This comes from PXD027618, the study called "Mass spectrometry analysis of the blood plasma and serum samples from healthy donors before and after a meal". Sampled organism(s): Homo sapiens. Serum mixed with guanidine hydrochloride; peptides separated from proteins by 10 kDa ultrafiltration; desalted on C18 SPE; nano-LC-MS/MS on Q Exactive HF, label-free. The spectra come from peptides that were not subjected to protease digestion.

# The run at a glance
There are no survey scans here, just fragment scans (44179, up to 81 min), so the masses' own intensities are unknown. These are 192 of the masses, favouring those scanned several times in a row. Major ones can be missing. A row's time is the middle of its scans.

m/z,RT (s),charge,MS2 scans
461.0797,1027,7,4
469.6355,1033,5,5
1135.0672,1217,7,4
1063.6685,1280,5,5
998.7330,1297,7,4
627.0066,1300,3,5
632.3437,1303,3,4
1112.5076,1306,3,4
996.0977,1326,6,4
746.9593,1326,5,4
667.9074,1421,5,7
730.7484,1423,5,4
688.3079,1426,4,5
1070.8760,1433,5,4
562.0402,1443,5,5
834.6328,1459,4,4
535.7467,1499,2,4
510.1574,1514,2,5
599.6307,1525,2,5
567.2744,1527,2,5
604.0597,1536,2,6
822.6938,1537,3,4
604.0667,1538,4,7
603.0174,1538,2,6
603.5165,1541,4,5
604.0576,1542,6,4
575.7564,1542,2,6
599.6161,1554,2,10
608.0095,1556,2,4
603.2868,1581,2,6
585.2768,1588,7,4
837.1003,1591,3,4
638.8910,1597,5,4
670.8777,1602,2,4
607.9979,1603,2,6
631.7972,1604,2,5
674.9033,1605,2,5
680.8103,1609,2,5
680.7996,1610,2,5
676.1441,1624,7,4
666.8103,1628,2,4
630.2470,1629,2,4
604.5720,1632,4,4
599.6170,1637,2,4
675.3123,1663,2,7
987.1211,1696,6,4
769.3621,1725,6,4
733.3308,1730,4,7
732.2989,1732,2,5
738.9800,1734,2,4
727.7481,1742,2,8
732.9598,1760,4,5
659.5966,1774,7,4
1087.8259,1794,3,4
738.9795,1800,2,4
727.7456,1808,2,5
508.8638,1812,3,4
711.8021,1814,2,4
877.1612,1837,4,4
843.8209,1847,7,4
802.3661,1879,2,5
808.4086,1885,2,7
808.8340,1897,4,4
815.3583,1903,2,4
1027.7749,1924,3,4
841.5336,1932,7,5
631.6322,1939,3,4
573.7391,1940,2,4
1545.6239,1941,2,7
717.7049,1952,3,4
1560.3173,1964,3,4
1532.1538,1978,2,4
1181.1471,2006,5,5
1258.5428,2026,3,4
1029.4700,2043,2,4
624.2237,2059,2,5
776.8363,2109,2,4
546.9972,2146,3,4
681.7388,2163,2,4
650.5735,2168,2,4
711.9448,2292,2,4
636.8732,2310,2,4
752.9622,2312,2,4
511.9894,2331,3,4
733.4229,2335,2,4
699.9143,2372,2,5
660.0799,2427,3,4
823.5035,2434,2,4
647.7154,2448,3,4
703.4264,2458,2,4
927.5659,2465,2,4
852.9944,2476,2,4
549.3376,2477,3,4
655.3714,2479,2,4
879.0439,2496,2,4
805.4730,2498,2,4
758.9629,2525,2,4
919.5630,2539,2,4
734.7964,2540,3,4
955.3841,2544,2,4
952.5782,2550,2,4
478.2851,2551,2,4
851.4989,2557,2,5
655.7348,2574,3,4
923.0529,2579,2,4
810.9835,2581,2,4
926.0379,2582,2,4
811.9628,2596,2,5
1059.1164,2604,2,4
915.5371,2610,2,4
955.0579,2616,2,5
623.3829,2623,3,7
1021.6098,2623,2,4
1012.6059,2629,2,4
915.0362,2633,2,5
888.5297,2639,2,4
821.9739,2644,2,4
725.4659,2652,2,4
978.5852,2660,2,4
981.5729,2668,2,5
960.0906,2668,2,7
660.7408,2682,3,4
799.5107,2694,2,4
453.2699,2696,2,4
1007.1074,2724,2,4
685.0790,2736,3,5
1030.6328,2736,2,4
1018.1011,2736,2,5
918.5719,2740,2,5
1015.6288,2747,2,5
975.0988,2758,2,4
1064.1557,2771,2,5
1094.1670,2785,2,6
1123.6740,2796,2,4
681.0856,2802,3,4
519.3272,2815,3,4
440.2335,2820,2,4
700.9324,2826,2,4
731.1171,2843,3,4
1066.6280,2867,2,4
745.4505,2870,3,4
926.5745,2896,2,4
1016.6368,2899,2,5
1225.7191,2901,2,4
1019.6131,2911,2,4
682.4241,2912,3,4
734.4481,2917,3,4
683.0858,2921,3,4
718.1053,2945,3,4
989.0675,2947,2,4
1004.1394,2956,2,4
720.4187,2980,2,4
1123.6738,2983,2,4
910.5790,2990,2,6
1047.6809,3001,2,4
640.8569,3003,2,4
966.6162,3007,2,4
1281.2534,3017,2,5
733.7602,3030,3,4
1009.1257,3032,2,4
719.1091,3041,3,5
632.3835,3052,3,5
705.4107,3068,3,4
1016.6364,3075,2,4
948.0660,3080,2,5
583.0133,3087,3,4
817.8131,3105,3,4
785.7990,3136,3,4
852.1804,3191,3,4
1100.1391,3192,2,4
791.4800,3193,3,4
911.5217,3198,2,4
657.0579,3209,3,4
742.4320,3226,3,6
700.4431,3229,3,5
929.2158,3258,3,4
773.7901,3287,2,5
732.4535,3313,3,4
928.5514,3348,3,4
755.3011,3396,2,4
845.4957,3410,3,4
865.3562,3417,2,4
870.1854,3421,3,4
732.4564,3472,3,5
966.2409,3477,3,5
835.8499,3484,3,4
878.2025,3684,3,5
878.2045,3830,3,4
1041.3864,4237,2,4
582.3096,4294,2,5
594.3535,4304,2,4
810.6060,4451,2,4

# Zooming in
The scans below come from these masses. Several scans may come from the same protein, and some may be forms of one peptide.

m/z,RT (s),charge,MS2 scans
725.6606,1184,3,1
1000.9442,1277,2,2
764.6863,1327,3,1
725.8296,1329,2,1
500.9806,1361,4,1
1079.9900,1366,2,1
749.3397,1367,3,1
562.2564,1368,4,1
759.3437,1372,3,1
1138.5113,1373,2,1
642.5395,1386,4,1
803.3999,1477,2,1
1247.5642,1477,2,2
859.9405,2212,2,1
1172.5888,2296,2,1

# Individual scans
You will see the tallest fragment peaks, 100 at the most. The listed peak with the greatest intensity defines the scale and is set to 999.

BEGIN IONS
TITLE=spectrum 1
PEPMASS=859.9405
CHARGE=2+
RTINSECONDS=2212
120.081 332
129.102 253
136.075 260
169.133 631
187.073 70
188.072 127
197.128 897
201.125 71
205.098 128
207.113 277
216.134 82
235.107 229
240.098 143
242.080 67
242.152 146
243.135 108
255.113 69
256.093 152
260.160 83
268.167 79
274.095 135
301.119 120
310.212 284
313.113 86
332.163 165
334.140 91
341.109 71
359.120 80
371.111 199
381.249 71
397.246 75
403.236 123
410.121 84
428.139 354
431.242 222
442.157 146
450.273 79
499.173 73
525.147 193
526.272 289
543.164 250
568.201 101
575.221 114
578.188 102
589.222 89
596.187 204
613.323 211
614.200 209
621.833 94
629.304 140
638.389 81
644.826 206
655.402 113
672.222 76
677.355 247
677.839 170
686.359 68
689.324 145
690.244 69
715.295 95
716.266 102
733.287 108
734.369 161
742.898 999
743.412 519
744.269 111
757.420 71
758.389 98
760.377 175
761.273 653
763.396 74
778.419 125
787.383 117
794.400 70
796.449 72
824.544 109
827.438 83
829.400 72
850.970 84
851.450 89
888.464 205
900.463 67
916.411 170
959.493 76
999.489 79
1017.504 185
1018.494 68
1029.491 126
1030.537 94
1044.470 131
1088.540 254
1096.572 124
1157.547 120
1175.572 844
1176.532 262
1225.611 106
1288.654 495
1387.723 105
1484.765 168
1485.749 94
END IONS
Sequences that fit:
1) YAPVISAEKAYHEQL (99%)
Assignments:
742.90  y13++
1175.57  y10
1288.65  y11
526.27  y4
310.21  int(PVI)
207.11  a2
136.08  imm. Y
1088.54  y9
235.11  b2
613.32  b6-H2O
644.83  y11++
888.46  y7
1017.50  y8
760.38  y6
1484.77  y13
332.16  b3
734.37  y13-NH3++
242.15  y2-H2O
689.32  y5
778.42  y14++
1157.55  y10-H2O
243.14  y2-NH3
1387.72  y12
1030.54  b10
260.16  y2
268.17  int(APV)
999.49  y8-H2O
397.25  int(PVIS)
381.25  int(APVI)
794.40  b14++

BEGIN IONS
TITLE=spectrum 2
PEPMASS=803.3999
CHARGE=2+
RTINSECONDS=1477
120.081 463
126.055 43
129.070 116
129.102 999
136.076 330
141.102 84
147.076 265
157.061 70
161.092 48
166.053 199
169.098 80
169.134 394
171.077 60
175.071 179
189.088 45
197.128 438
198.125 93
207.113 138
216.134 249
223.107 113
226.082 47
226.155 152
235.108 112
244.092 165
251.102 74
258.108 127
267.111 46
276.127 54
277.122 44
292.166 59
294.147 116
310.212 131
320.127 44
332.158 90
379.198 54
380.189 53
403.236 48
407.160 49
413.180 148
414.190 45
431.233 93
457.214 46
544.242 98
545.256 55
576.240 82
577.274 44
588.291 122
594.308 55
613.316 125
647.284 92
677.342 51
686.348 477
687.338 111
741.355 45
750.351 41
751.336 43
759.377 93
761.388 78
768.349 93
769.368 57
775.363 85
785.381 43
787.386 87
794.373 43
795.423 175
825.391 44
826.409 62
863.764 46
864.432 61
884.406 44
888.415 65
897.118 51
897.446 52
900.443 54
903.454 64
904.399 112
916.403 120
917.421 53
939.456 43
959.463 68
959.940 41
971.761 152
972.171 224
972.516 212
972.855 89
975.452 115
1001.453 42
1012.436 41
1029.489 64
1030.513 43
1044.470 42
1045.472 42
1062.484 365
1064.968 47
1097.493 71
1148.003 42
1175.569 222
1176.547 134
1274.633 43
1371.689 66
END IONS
Against scan 1, the neutral mass is about 113.08 Da lighter. Shared peaks include that scan's b2 and b3. Moved by the same mass: scan 1's y2 to 147.08 (y1 here), y4 to 413.18 (y3 here), y5 to 576.24 (y4 here), y6 to 647.28 (y5 here), y9 to 975.45 (y8 here).
Sequences that fit:
1) YAPVISAEKAYHEQ (99%)
Assignments:
686.35  y12++
1062.48  y9
136.08  imm. Y
147.08  y1
1175.57  y10
413.18  y3
207.11  a2
310.21  int(PVI)
258.11  y2-H2O
588.29  y10++
975.45  y8
235.11  b2
431.23  b4
647.28  y5
332.16  b3
775.36  y6
576.24  y4
1371.69  y12
677.34  y12-H2O++
403.24  a4
1274.63  y11
1045.47  y9-NH3
1044.47  y9-H2O

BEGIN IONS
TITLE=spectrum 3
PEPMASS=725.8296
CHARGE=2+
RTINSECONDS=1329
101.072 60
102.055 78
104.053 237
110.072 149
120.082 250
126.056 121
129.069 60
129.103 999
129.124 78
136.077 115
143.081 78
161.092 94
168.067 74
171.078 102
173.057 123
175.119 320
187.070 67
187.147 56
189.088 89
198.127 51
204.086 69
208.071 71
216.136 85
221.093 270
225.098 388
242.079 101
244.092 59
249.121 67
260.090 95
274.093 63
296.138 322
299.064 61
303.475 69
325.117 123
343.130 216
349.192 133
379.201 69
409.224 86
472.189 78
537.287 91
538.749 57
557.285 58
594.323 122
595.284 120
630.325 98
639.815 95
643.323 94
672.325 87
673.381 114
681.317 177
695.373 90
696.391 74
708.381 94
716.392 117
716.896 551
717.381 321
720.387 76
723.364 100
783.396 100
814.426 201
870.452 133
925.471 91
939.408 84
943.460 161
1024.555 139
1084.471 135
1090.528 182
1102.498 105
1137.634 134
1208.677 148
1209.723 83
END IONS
Sequences that fit:
1) GDSTFESKSYKMA (99%)
Assignments:
221.09  y2
120.08  imm. F
104.05  imm. M
343.13  b4-H2O
814.43  y7
1090.53  y9
681.32  b12++
943.46  y8
1084.47  b10-H2O
349.19  y3
173.06  b2
136.08  imm. Y
242.08  b3-H2O
260.09  b3
639.82  y11++
939.41  b9
102.06  imm. E
379.20  int(KSY)

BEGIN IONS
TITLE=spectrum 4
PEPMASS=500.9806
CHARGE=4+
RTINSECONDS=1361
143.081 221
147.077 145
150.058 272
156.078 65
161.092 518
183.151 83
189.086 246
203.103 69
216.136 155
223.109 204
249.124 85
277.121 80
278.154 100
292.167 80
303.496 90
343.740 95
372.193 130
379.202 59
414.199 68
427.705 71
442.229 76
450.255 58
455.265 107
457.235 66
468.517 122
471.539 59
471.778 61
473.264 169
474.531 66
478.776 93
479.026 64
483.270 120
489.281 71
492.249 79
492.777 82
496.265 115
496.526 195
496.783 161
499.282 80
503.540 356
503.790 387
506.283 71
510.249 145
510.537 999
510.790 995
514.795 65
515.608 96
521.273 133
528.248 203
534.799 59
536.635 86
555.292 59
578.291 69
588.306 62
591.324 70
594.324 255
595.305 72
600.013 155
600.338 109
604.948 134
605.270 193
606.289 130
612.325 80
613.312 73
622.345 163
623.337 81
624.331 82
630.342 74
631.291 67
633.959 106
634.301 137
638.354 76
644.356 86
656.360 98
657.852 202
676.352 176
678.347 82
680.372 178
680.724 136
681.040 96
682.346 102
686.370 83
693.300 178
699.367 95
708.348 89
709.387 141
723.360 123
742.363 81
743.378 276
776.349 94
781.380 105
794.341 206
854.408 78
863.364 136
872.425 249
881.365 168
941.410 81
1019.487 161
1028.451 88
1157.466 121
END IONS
Sequences that fit:
1) TSYNRGDSTFESKSYKM (99%)
Assignments:
161.09  a2
743.38  y6
150.06  y1
872.43  y7
189.09  b2
794.34  b7
528.25  y4
605.27  b5-NH3
881.37  b8
1019.49  y8
510.25  y8++
863.36  b8-H2O
604.95  y15+++
372.19  y6++
633.96  y16+++
278.15  y2
492.25  int(FESK)
854.41  y7-H2O
427.71  y7-H2O++
379.20  int(KSY)

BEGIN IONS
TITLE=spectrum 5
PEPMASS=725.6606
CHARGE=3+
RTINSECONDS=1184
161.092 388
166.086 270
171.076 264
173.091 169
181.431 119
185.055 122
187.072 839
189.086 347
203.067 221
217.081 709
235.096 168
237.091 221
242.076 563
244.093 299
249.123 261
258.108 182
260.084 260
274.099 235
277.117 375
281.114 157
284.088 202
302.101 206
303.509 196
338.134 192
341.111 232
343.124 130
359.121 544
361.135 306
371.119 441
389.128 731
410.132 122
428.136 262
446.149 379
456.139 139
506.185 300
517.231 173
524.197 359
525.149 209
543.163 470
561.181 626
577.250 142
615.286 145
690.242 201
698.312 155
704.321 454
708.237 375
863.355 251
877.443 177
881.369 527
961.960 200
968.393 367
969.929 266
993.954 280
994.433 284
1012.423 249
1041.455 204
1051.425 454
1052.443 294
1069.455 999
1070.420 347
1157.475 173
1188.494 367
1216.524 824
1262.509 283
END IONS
Sequences that fit:
1) STSYNRGDSTFESKSYKM[Oxidation]A (90%)
Assignments:
1069.46  b10
1216.52  b11
881.37  b8
1051.43  b10-H2O
161.09  a2
968.39  b9
189.09  b2
361.14  int(GDST)
1052.44  b10-NH3
993.95  y17++
969.93  b17++
171.08  b2-H2O
863.36  b8-H2O
237.09  y2
1041.46  a10
258.11  b3-H2O
173.09  y2-CH4SO
615.29  y5

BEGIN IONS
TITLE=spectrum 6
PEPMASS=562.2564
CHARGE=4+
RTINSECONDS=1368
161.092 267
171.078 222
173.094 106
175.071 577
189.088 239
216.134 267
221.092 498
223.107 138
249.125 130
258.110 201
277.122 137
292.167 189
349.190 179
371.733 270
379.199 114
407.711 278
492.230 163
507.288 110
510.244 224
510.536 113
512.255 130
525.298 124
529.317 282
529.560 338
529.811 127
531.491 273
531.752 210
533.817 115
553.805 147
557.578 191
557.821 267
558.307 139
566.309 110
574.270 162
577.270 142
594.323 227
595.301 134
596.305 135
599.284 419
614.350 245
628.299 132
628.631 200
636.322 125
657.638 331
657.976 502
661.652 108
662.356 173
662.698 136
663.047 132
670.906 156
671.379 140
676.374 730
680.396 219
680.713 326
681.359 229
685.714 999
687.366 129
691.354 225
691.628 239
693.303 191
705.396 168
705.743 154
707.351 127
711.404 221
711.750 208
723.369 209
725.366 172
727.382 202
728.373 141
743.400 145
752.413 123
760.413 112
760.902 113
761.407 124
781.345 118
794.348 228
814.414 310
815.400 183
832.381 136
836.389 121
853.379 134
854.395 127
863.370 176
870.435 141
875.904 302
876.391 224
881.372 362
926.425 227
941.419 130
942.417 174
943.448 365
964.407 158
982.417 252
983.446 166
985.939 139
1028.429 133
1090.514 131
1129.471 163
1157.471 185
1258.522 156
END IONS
Compared with scan 3, this peptide measures about 795.35 Da heavier. Recurring here: that scan's y2, y3, y7, y8 and y9.
Sequences that fit:
1) SSTSYNRGDSTFESKSYKMA (99%)
Assignments:
175.07  b2
657.98  y17+++ 13C
221.09  y2
599.28  y5
943.45  y8
657.64  y17+++
814.41  y7
407.71  y7++
926.43  y8-NH3
727.38  y6
258.11  b3-H2O
628.63  y16+++
349.19  y3
942.42  y16++
574.27  y15+++
985.94  y17++
853.38  b8
1090.51  y9
512.26  y4
379.20  int(KSY)

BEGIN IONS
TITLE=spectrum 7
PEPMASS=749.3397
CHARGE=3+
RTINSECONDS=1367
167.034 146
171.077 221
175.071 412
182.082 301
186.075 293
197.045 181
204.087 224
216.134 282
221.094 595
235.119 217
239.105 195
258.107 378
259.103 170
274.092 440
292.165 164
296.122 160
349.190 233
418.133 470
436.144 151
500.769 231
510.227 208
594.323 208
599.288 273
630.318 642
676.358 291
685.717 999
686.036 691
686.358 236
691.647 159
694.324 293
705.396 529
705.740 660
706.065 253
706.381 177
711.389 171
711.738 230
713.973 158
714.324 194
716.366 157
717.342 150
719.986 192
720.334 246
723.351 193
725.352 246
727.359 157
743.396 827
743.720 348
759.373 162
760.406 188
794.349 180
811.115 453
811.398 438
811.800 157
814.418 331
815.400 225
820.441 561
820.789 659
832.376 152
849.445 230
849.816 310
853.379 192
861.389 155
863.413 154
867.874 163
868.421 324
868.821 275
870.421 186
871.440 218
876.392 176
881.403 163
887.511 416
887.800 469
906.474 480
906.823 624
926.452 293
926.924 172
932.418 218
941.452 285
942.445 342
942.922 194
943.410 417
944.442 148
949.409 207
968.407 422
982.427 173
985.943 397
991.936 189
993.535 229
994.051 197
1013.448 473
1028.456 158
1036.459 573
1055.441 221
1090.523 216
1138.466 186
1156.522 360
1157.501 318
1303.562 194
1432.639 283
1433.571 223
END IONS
The same neutral mass as scan 6, in a different charge state and at about the same time. Recurring here: that scan's b2, b8, y2, y3, y5, y7, y9 and y17++.
Sequences that fit:
1) SSTSYNRGDSTFESKSYKMA (99%)
Assignments:
221.09  y2
1036.46  y18++
1013.45  b18++
968.41  b9
175.07  b2
985.94  y17++
258.11  b3-H2O
942.45  y16++
814.42  y7
1432.64  y13-H2O
599.29  y5
349.19  y3
1055.44  b10
1090.52  y9
949.41  b17++
1303.56  b12
853.38  b8
1138.47  b11-H2O
867.87  b16++

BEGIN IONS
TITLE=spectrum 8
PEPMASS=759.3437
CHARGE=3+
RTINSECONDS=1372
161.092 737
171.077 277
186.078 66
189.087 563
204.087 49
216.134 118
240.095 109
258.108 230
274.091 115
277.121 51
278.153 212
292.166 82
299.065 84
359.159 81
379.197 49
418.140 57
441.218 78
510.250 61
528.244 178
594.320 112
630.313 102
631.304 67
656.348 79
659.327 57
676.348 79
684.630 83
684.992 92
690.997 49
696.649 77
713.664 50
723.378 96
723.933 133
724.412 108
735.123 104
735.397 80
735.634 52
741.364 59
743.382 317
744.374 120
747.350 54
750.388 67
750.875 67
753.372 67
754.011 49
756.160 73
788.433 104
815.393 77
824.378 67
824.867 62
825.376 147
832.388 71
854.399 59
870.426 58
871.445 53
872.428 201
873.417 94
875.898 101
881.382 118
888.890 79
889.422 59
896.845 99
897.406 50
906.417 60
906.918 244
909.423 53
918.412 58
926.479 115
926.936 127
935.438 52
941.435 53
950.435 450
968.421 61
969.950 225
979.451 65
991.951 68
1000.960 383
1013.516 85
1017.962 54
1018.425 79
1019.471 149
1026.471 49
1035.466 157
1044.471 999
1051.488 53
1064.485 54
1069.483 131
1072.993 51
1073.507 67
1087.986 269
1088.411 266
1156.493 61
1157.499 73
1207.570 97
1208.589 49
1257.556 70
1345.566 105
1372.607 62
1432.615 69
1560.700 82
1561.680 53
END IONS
Compared with scan 4, this peptide measures about 275.12 Da heavier. The peaks in common include that scan's b2, y2, y4, y6, y7, y8 and y8++. Shifted by that mass, divided by the ion's charge: that scan's b8 to 1156.49 (b11 here), y15+++ to 696.65 (y18+++ here).
Sequences that fit:
1) TSSTSYNRGDSTFESKSYKM (99%)
Assignments:
1044.47  y18++
161.09  a2
189.09  b2
950.44  y16++
1000.96  y17++
743.38  y6
171.08  b2-H2O
1087.99  y19++
906.92  y15++
258.11  b3-H2O
278.15  y2
872.43  y7
528.24  y4
1035.47  y18-H2O++
1019.47  y8
825.38  y14++
216.13  int(SK)
1207.57  y10
292.17  int(YK)
359.16  b4-H2O
656.35  y5
441.22  y3
696.65  y18+++
1157.50  b11 13C
1257.56  b12
991.95  y17-H2O++
1156.49  b11
510.25  y8++
854.40  y7-H2O
918.41  b17++
941.44  y16-H2O++
277.12  int(FE)
897.41  b8
379.20  int(KSY)

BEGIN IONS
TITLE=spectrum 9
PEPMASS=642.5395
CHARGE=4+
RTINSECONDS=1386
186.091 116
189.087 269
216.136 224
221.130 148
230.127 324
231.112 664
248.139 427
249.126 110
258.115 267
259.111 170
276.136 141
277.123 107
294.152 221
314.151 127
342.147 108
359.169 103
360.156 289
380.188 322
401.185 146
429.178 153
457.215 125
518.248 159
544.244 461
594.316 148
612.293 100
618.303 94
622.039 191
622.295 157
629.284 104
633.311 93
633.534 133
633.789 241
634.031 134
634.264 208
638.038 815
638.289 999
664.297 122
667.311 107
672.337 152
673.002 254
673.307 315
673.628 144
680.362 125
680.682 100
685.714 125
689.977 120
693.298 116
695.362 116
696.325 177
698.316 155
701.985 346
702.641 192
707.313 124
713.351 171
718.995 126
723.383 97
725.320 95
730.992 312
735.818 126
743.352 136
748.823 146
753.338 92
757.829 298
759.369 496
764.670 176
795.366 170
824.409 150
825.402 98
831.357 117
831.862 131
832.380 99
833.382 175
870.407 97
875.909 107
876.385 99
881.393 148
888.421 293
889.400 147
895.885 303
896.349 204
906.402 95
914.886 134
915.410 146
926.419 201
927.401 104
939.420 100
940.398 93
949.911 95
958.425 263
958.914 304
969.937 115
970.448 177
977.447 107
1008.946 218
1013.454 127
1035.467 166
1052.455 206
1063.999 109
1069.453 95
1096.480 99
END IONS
Sequences that fit:
1) QFTSSTSYNRGDSTFESKSYKM[Oxidation] (99%)
Assignments:
638.29  parent-NH3++++
638.04  parent-H2O++++
759.37  y6
544.24  y4
248.14  a2
701.99  y18+++
380.19  y6++
730.99  y19+++
895.89  b16-H2O++
757.83  b14-H2O++
888.42  y7
360.16  b3-NH3
189.09  int(TS)
958.43  y16++
216.14  int(SK)
294.15  y2
1008.95  y17++
1052.46  y18++
764.67  y20+++
833.38  y14++
259.11  b2-NH3
1035.47  y8
518.25  y8++
698.32  y12++
672.34  y5
824.41  y7-CH4SO
276.14  b2
831.86  b15-NH3++
457.22  y3
707.31  b13-H2O++
831.36  b15-H2O++
277.12  y2-NH3
359.17  b3-H2O
612.29  y10++
870.41  y7-H2O
949.91  y16-NH3++
906.40  y15-NH3++

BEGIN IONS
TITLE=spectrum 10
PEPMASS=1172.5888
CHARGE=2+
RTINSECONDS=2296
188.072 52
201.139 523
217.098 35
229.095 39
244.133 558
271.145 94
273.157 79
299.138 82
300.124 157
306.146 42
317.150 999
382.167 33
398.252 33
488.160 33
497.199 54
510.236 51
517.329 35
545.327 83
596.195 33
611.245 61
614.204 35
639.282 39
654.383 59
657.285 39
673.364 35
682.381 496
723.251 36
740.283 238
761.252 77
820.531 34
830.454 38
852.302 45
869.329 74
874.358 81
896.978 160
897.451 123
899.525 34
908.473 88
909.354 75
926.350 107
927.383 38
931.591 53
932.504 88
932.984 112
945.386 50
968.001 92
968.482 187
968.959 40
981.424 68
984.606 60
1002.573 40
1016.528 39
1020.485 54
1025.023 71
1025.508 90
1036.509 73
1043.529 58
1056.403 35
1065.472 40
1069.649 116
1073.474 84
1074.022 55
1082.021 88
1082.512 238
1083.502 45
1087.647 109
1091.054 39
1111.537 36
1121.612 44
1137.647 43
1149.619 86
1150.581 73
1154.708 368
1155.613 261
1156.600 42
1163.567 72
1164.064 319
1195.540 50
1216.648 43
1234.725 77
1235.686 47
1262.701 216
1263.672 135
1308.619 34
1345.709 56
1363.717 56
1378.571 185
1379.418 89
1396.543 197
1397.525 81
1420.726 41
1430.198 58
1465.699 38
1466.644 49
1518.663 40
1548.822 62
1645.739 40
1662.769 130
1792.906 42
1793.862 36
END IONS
Sequences that fit:
1) RQLFHPEQLITGKEDAANNY (75%)
2) RQIFHPEQLITGKEDAANNY (25%)
The sequence fits with Ile and with Leu.
Assignments for the first candidate:
682.38  b5
1164.06  parent-NH3++
1262.70  b10
896.98  b15++
1662.77  y15
968.00  b17++
908.47  b7
932.50  b16++
1149.62  b9
545.33  b4
1163.57  parent-H2O++
1025.02  b18++
981.42  y9
654.38  a5
1195.54  y11
1792.91  b15
1645.74  y15-NH3
1016.53  b18-NH3++
830.45  b14-H2O++
673.36  b11-H2O++
1308.62  y12
398.25  b3

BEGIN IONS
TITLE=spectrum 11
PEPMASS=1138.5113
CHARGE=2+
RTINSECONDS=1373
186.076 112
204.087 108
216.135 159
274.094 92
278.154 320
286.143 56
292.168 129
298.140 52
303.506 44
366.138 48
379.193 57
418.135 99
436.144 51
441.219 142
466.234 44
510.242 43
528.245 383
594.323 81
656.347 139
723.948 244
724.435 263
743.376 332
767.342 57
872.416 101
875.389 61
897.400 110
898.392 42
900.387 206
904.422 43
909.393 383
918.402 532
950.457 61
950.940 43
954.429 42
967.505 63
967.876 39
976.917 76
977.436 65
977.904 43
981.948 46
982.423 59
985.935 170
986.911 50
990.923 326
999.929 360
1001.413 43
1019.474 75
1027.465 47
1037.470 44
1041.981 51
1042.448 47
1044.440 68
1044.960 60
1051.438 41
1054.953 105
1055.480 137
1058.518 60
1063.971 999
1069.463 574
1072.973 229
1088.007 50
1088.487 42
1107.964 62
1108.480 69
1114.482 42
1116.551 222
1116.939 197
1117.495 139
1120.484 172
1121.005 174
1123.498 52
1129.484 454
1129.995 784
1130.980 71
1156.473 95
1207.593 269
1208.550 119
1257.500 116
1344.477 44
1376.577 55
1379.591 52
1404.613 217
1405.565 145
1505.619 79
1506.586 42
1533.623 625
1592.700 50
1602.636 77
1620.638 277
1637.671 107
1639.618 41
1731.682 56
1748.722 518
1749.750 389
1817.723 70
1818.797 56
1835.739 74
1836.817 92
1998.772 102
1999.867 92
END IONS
Same neutral mass as scan 8, in a different charge state and at about the same time. Recurring here: scan 8's y2, y3, y4, y5, y6, y7, y8 and y19++.
Sequences that fit:
1) TSSTSYNRGDSTFESKSYKM (99%)
Assignments:
1063.97  b19++
1130.00  parent-NH3++
1533.62  b14
1069.46  b10
918.40  b17++
1129.48  parent-H2O++
528.25  y4
909.39  b17-H2O++
999.93  b18++
743.38  y6
990.92  b18-H2O++
278.15  y2
1404.61  b13
216.14  int(SK)
441.22  y3
656.35  y5
1055.48  b19-NH3++
897.40  b8
872.42  y7
1156.47  b11
1602.64  b15-H2O
1019.47  y8
379.19  int(KSY)
1818.80  b17-NH3
1379.59  y12
1088.01  y19++
510.24  y4-H2O
954.43  b9
898.39  y15-NH3++
1051.44  b10-H2O

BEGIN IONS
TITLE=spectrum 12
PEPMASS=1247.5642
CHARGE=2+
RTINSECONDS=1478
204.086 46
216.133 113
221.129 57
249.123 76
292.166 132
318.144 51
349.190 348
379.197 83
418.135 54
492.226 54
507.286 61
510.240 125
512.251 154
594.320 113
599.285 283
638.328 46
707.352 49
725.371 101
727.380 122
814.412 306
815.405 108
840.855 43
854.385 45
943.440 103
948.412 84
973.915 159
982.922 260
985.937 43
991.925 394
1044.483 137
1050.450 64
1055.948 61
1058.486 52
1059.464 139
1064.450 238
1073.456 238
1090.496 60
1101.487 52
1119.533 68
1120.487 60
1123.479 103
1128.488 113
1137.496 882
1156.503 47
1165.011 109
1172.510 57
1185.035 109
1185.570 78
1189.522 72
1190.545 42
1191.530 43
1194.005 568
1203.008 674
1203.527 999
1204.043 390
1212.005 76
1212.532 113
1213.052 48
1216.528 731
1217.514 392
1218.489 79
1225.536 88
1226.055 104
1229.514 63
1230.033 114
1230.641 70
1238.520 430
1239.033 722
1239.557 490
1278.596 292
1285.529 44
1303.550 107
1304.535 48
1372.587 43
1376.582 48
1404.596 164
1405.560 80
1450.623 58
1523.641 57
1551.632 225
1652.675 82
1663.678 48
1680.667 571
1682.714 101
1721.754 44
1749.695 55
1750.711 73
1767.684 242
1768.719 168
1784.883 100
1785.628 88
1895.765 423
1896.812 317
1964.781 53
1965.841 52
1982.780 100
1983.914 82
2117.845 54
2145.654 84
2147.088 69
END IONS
Compared with scan 7, the neutral mass is about 248.12 Da heavier. The peaks in common include that scan's y3, y5, y7 and y17++. Moved by the same mass, divided by the ion's charge: scan 7's b8 to 1101.49 (b10 here), b9 to 1216.53 (b11 here), b10 to 1303.55 (b12 here), b16++ to 991.93 (b18++ here), b17++ to 1073.46 (b19++ here).
Sequences that fit:
1) FTSSTSYNRGDSTFESKSYKMA (99%)
Assignments:
1137.50  b20++
1216.53  b11
1239.03  parent-NH3++
1194.01  b21-H2O++
991.93  b18++
349.19  y3
814.41  y7
1278.60  y11
599.29  y5
982.92  b18-H2O++
1064.45  b19-H2O++
1073.46  b19++
1551.63  b14
1404.60  b13
512.25  y4
1044.48  b9
727.38  y6
1128.49  b20-H2O++
1165.01  y21-H2O++
1303.55  b12
943.44  y8
1123.48  y20++
948.41  b17++
379.20  int(KSY)
249.12  b2
1750.71  b16-NH3
507.29  int(KSYK)
1090.50  y9
1450.62  y13
221.13  a2
1749.70  b16-H2O
1965.84  b18-NH3
1101.49  b10
318.14  b3-H2O
1376.58  y12-NH3
1663.68  b15-NH3
1285.53  b12-H2O
840.86  b15++
985.94  y17++

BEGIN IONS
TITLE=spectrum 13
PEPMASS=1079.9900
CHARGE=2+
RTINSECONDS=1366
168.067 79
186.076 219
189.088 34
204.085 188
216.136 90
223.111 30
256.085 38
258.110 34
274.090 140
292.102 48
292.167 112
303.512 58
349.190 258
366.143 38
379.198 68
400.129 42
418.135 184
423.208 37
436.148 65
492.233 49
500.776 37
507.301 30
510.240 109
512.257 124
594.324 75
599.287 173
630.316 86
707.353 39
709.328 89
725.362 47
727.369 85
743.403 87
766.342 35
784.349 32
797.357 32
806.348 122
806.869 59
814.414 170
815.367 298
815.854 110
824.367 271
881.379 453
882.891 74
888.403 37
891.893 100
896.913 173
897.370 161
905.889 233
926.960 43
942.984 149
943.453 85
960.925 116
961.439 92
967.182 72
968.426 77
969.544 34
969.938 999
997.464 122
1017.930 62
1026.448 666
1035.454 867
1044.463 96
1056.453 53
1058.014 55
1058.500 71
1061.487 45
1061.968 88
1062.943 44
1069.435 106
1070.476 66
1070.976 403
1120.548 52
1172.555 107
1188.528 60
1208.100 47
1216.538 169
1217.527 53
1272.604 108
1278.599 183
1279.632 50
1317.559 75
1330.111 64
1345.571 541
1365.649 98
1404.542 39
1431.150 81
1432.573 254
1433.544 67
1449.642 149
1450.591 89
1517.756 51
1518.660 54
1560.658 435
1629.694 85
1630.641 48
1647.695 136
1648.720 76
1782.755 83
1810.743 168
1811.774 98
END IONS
Relative to scan 5, this peptide measures about 15.99 Da lighter. Recurring here: that scan's b2, b8, b10, b11 and b17++. Shifted by that mass: scan 5's y5 to 599.29.
Sequences that fit:
1) STSYNRGDSTFESKSYKMA (99%)
Assignments:
969.94  b17++
1035.45  b18++
1026.45  b18-H2O++
1345.57  b12
881.38  b8
1070.98  parent-H2O++
815.37  b15-H2O++
824.37  b15++
349.19  y3
1432.57  b13
905.89  b16++
1278.60  y11
599.29  y5
814.41  y7
1216.54  b11
897.37  b16-NH3++
1647.70  b15
512.26  y4
960.93  b17-H2O++
292.17  int(YK)
815.85  b15-NH3++
510.24  int(SYKM)
1069.44  b10
961.44  b17-NH3++
216.14  int(SK)
709.33  b6
727.37  y6
943.45  y8
1629.69  b15-H2O
968.43  b9
379.20  int(KSY)
1188.53  a11
423.21  int(YKM)
766.34  b7
189.09  b2
258.11  b3-H2O

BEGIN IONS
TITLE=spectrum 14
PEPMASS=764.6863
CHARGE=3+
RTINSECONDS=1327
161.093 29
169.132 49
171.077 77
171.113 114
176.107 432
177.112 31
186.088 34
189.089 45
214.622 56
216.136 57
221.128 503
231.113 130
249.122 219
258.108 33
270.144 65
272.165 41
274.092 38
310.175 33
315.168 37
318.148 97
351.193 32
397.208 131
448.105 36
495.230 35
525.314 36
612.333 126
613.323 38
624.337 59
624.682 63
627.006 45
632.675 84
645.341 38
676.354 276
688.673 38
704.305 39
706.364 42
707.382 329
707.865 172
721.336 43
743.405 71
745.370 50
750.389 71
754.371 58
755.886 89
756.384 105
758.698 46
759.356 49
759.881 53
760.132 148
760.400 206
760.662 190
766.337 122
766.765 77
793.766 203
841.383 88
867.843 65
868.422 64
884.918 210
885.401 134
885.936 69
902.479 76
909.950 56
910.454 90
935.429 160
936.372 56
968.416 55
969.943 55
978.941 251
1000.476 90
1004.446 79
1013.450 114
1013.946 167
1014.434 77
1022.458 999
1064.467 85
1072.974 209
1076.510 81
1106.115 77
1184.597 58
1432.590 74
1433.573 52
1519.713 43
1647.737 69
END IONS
Against scan 12, this peptide measures about 202.08 Da lighter. Shared peaks include that scan's b2. Shifted by that mass, divided by the ion's charge: scan 12's y4 to 310.18 (y2 here), y5 to 397.21 (y3 here), y7 to 612.33 (y5 here), y11 to 1076.51 (y9 here), y17++ to 884.92 (y15++ here).
Sequences that fit:
1) FTSSTSYNRGDSTFESKSYK (99%)
Assignments:
1022.46  y18++
221.13  a2
978.94  y17++
249.12  b2
884.92  y15++
1072.97  y19++
1013.95  y18-NH3++
935.43  y16++
397.21  y3
231.11  b2-H2O
612.33  y5
1013.45  y18-H2O++
318.15  b3-H2O
841.38  y14++
1064.47  b19-H2O++
1076.51  y9
969.94  y17-H2O++
310.18  y2

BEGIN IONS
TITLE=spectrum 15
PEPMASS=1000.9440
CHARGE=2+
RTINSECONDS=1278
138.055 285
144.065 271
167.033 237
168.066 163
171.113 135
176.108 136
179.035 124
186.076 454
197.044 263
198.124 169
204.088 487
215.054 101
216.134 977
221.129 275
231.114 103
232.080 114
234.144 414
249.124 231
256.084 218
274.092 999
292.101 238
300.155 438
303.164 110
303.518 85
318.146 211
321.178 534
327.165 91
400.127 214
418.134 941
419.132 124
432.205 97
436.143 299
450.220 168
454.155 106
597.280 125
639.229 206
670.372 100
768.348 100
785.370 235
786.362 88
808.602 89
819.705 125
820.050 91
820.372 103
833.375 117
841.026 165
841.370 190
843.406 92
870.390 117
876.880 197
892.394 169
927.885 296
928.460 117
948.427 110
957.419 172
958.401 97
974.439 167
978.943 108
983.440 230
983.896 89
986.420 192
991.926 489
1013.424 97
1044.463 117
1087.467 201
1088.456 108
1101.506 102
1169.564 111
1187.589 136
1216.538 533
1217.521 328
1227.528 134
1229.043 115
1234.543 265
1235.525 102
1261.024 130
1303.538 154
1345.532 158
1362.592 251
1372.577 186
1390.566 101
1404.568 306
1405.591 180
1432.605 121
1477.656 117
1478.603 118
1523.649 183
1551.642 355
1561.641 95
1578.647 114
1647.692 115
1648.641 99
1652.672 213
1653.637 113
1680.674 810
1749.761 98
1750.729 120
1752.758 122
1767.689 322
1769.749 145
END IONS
Against scan 14, the neutral mass is about 291.16 Da lighter. Recurring here: that scan's b2. Shifted by that mass, divided by the ion's charge: scan 14's y5 to 321.18 (y3 here), y17++ to 833.38 (y15++ here), y18++ to 876.88 (y16++ here).
Sequences that fit:
1) FTSSTSYNRGDSTFESKS (99%)
Assignments:
216.13  y2-H2O
321.18  y3
1216.54  b11
991.93  parent-H2O++
234.14  y2
1551.64  b14
221.13  a2
785.37  y7
249.12  b2
318.15  b3-H2O
876.88  y16++
957.42  y9
450.22  y4
1303.54  b12
597.28  y5
1752.76  y16
1750.73  b16-NH3
1044.46  b9
1477.66  y13
833.38  y15++
1647.69  y15-H2O
948.43  b17++
303.16  y3-H2O
231.11  b2-H2O
1101.51  b10
768.35  y7-NH3
1749.76  b16-H2O
432.21  y4-H2O

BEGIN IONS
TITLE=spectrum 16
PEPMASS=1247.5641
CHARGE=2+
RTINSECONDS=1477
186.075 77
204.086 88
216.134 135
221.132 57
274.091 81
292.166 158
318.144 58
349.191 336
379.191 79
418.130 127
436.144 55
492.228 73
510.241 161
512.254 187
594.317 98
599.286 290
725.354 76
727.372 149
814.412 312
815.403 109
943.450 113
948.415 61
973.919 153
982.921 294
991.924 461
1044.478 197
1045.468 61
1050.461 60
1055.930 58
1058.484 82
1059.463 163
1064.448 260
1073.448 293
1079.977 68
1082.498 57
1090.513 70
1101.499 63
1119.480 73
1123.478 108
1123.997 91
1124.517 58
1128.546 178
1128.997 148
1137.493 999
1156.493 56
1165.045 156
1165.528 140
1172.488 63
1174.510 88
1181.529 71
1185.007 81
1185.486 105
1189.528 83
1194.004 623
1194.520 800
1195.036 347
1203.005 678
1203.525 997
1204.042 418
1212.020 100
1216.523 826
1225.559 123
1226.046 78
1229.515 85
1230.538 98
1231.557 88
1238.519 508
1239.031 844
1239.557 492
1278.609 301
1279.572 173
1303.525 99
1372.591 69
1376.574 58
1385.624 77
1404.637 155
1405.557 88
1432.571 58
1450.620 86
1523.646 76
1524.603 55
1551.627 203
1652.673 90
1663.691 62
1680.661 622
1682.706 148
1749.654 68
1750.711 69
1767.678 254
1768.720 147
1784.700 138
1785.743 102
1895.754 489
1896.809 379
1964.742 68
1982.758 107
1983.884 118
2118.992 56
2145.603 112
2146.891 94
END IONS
The same precursor as scan 12 and at about the same time. Recurring here: that scan's y3, y4, y5, y6, y7, y8, y9 and y11.
Sequences that fit:
1) FTSSTSYNRGDSTFESKSYKMA (99%)
Assignments:
1239.03  parent-NH3++
1216.52  b11
1194.52  b21-NH3++
991.92  b18++
349.19  y3
814.41  y7
1278.61  y11
982.92  b18-H2O++
599.29  y5
1064.45  b19-H2O++
1044.48  b9
512.25  y4
510.24  int(SYKM)
1165.05  y21-H2O++
727.37  y6
1129.00  b20-NH3++
1165.53  y21-NH3++
943.45  y8
1090.51  y9
1750.71  b16-NH3
1079.98  y19++
1101.50  b10
1663.69  b15-NH3
948.42  b17++
318.14  b3-H2O
221.13  a2

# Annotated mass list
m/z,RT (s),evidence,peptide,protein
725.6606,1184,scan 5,STSYNRGDSTFESKSYKM[Oxidation]A,FGA
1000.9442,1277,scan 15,FTSSTSYNRGDSTFESKS,FGA
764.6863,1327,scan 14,FTSSTSYNRGDSTFESKSYK,FGA
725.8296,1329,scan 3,GDSTFESKSYKMA,FGA
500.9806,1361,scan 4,TSYNRGDSTFESKSYKM,FGA
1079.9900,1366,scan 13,STSYNRGDSTFESKSYKMA,FGA
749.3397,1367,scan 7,SSTSYNRGDSTFESKSYKMA,FGA
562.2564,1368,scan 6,SSTSYNRGDSTFESKSYKMA,FGA
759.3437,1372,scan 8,TSSTSYNRGDSTFESKSYKM,FGA
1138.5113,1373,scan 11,TSSTSYNRGDSTFESKSYKM,FGA
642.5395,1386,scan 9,QFTSSTSYNRGDSTFESKSYKM[Oxidation],FGA
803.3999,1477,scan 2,YAPVISAEKAYHEQ,TUBA1A (or a close relative)
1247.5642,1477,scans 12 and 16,FTSSTSYNRGDSTFESKSYKMA,FGA
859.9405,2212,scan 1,YAPVISAEKAYHEQL,TUBA1A (or a close relative)
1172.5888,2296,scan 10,RQLFHPEQLITGKEDAANNY (I or L uncertain),TUBA1A (or a close relative)

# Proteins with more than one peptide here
- Scans 1, 2 and 10: 3 peptides of Tubulin alpha-1A chain (TUBA1A, Q71U36). These scans cover residues 84-103 and 272-286 of its 451 residues. Each could also come from a close relative.
- Scans 3, 4, 5, 6, 7, 8, 9, 11, 12, 13, 14, 15 and 16: 9 peptides of Fibrinogen alpha chain (FGA, P02671). These scans cover residues 582-604 of its 866 residues.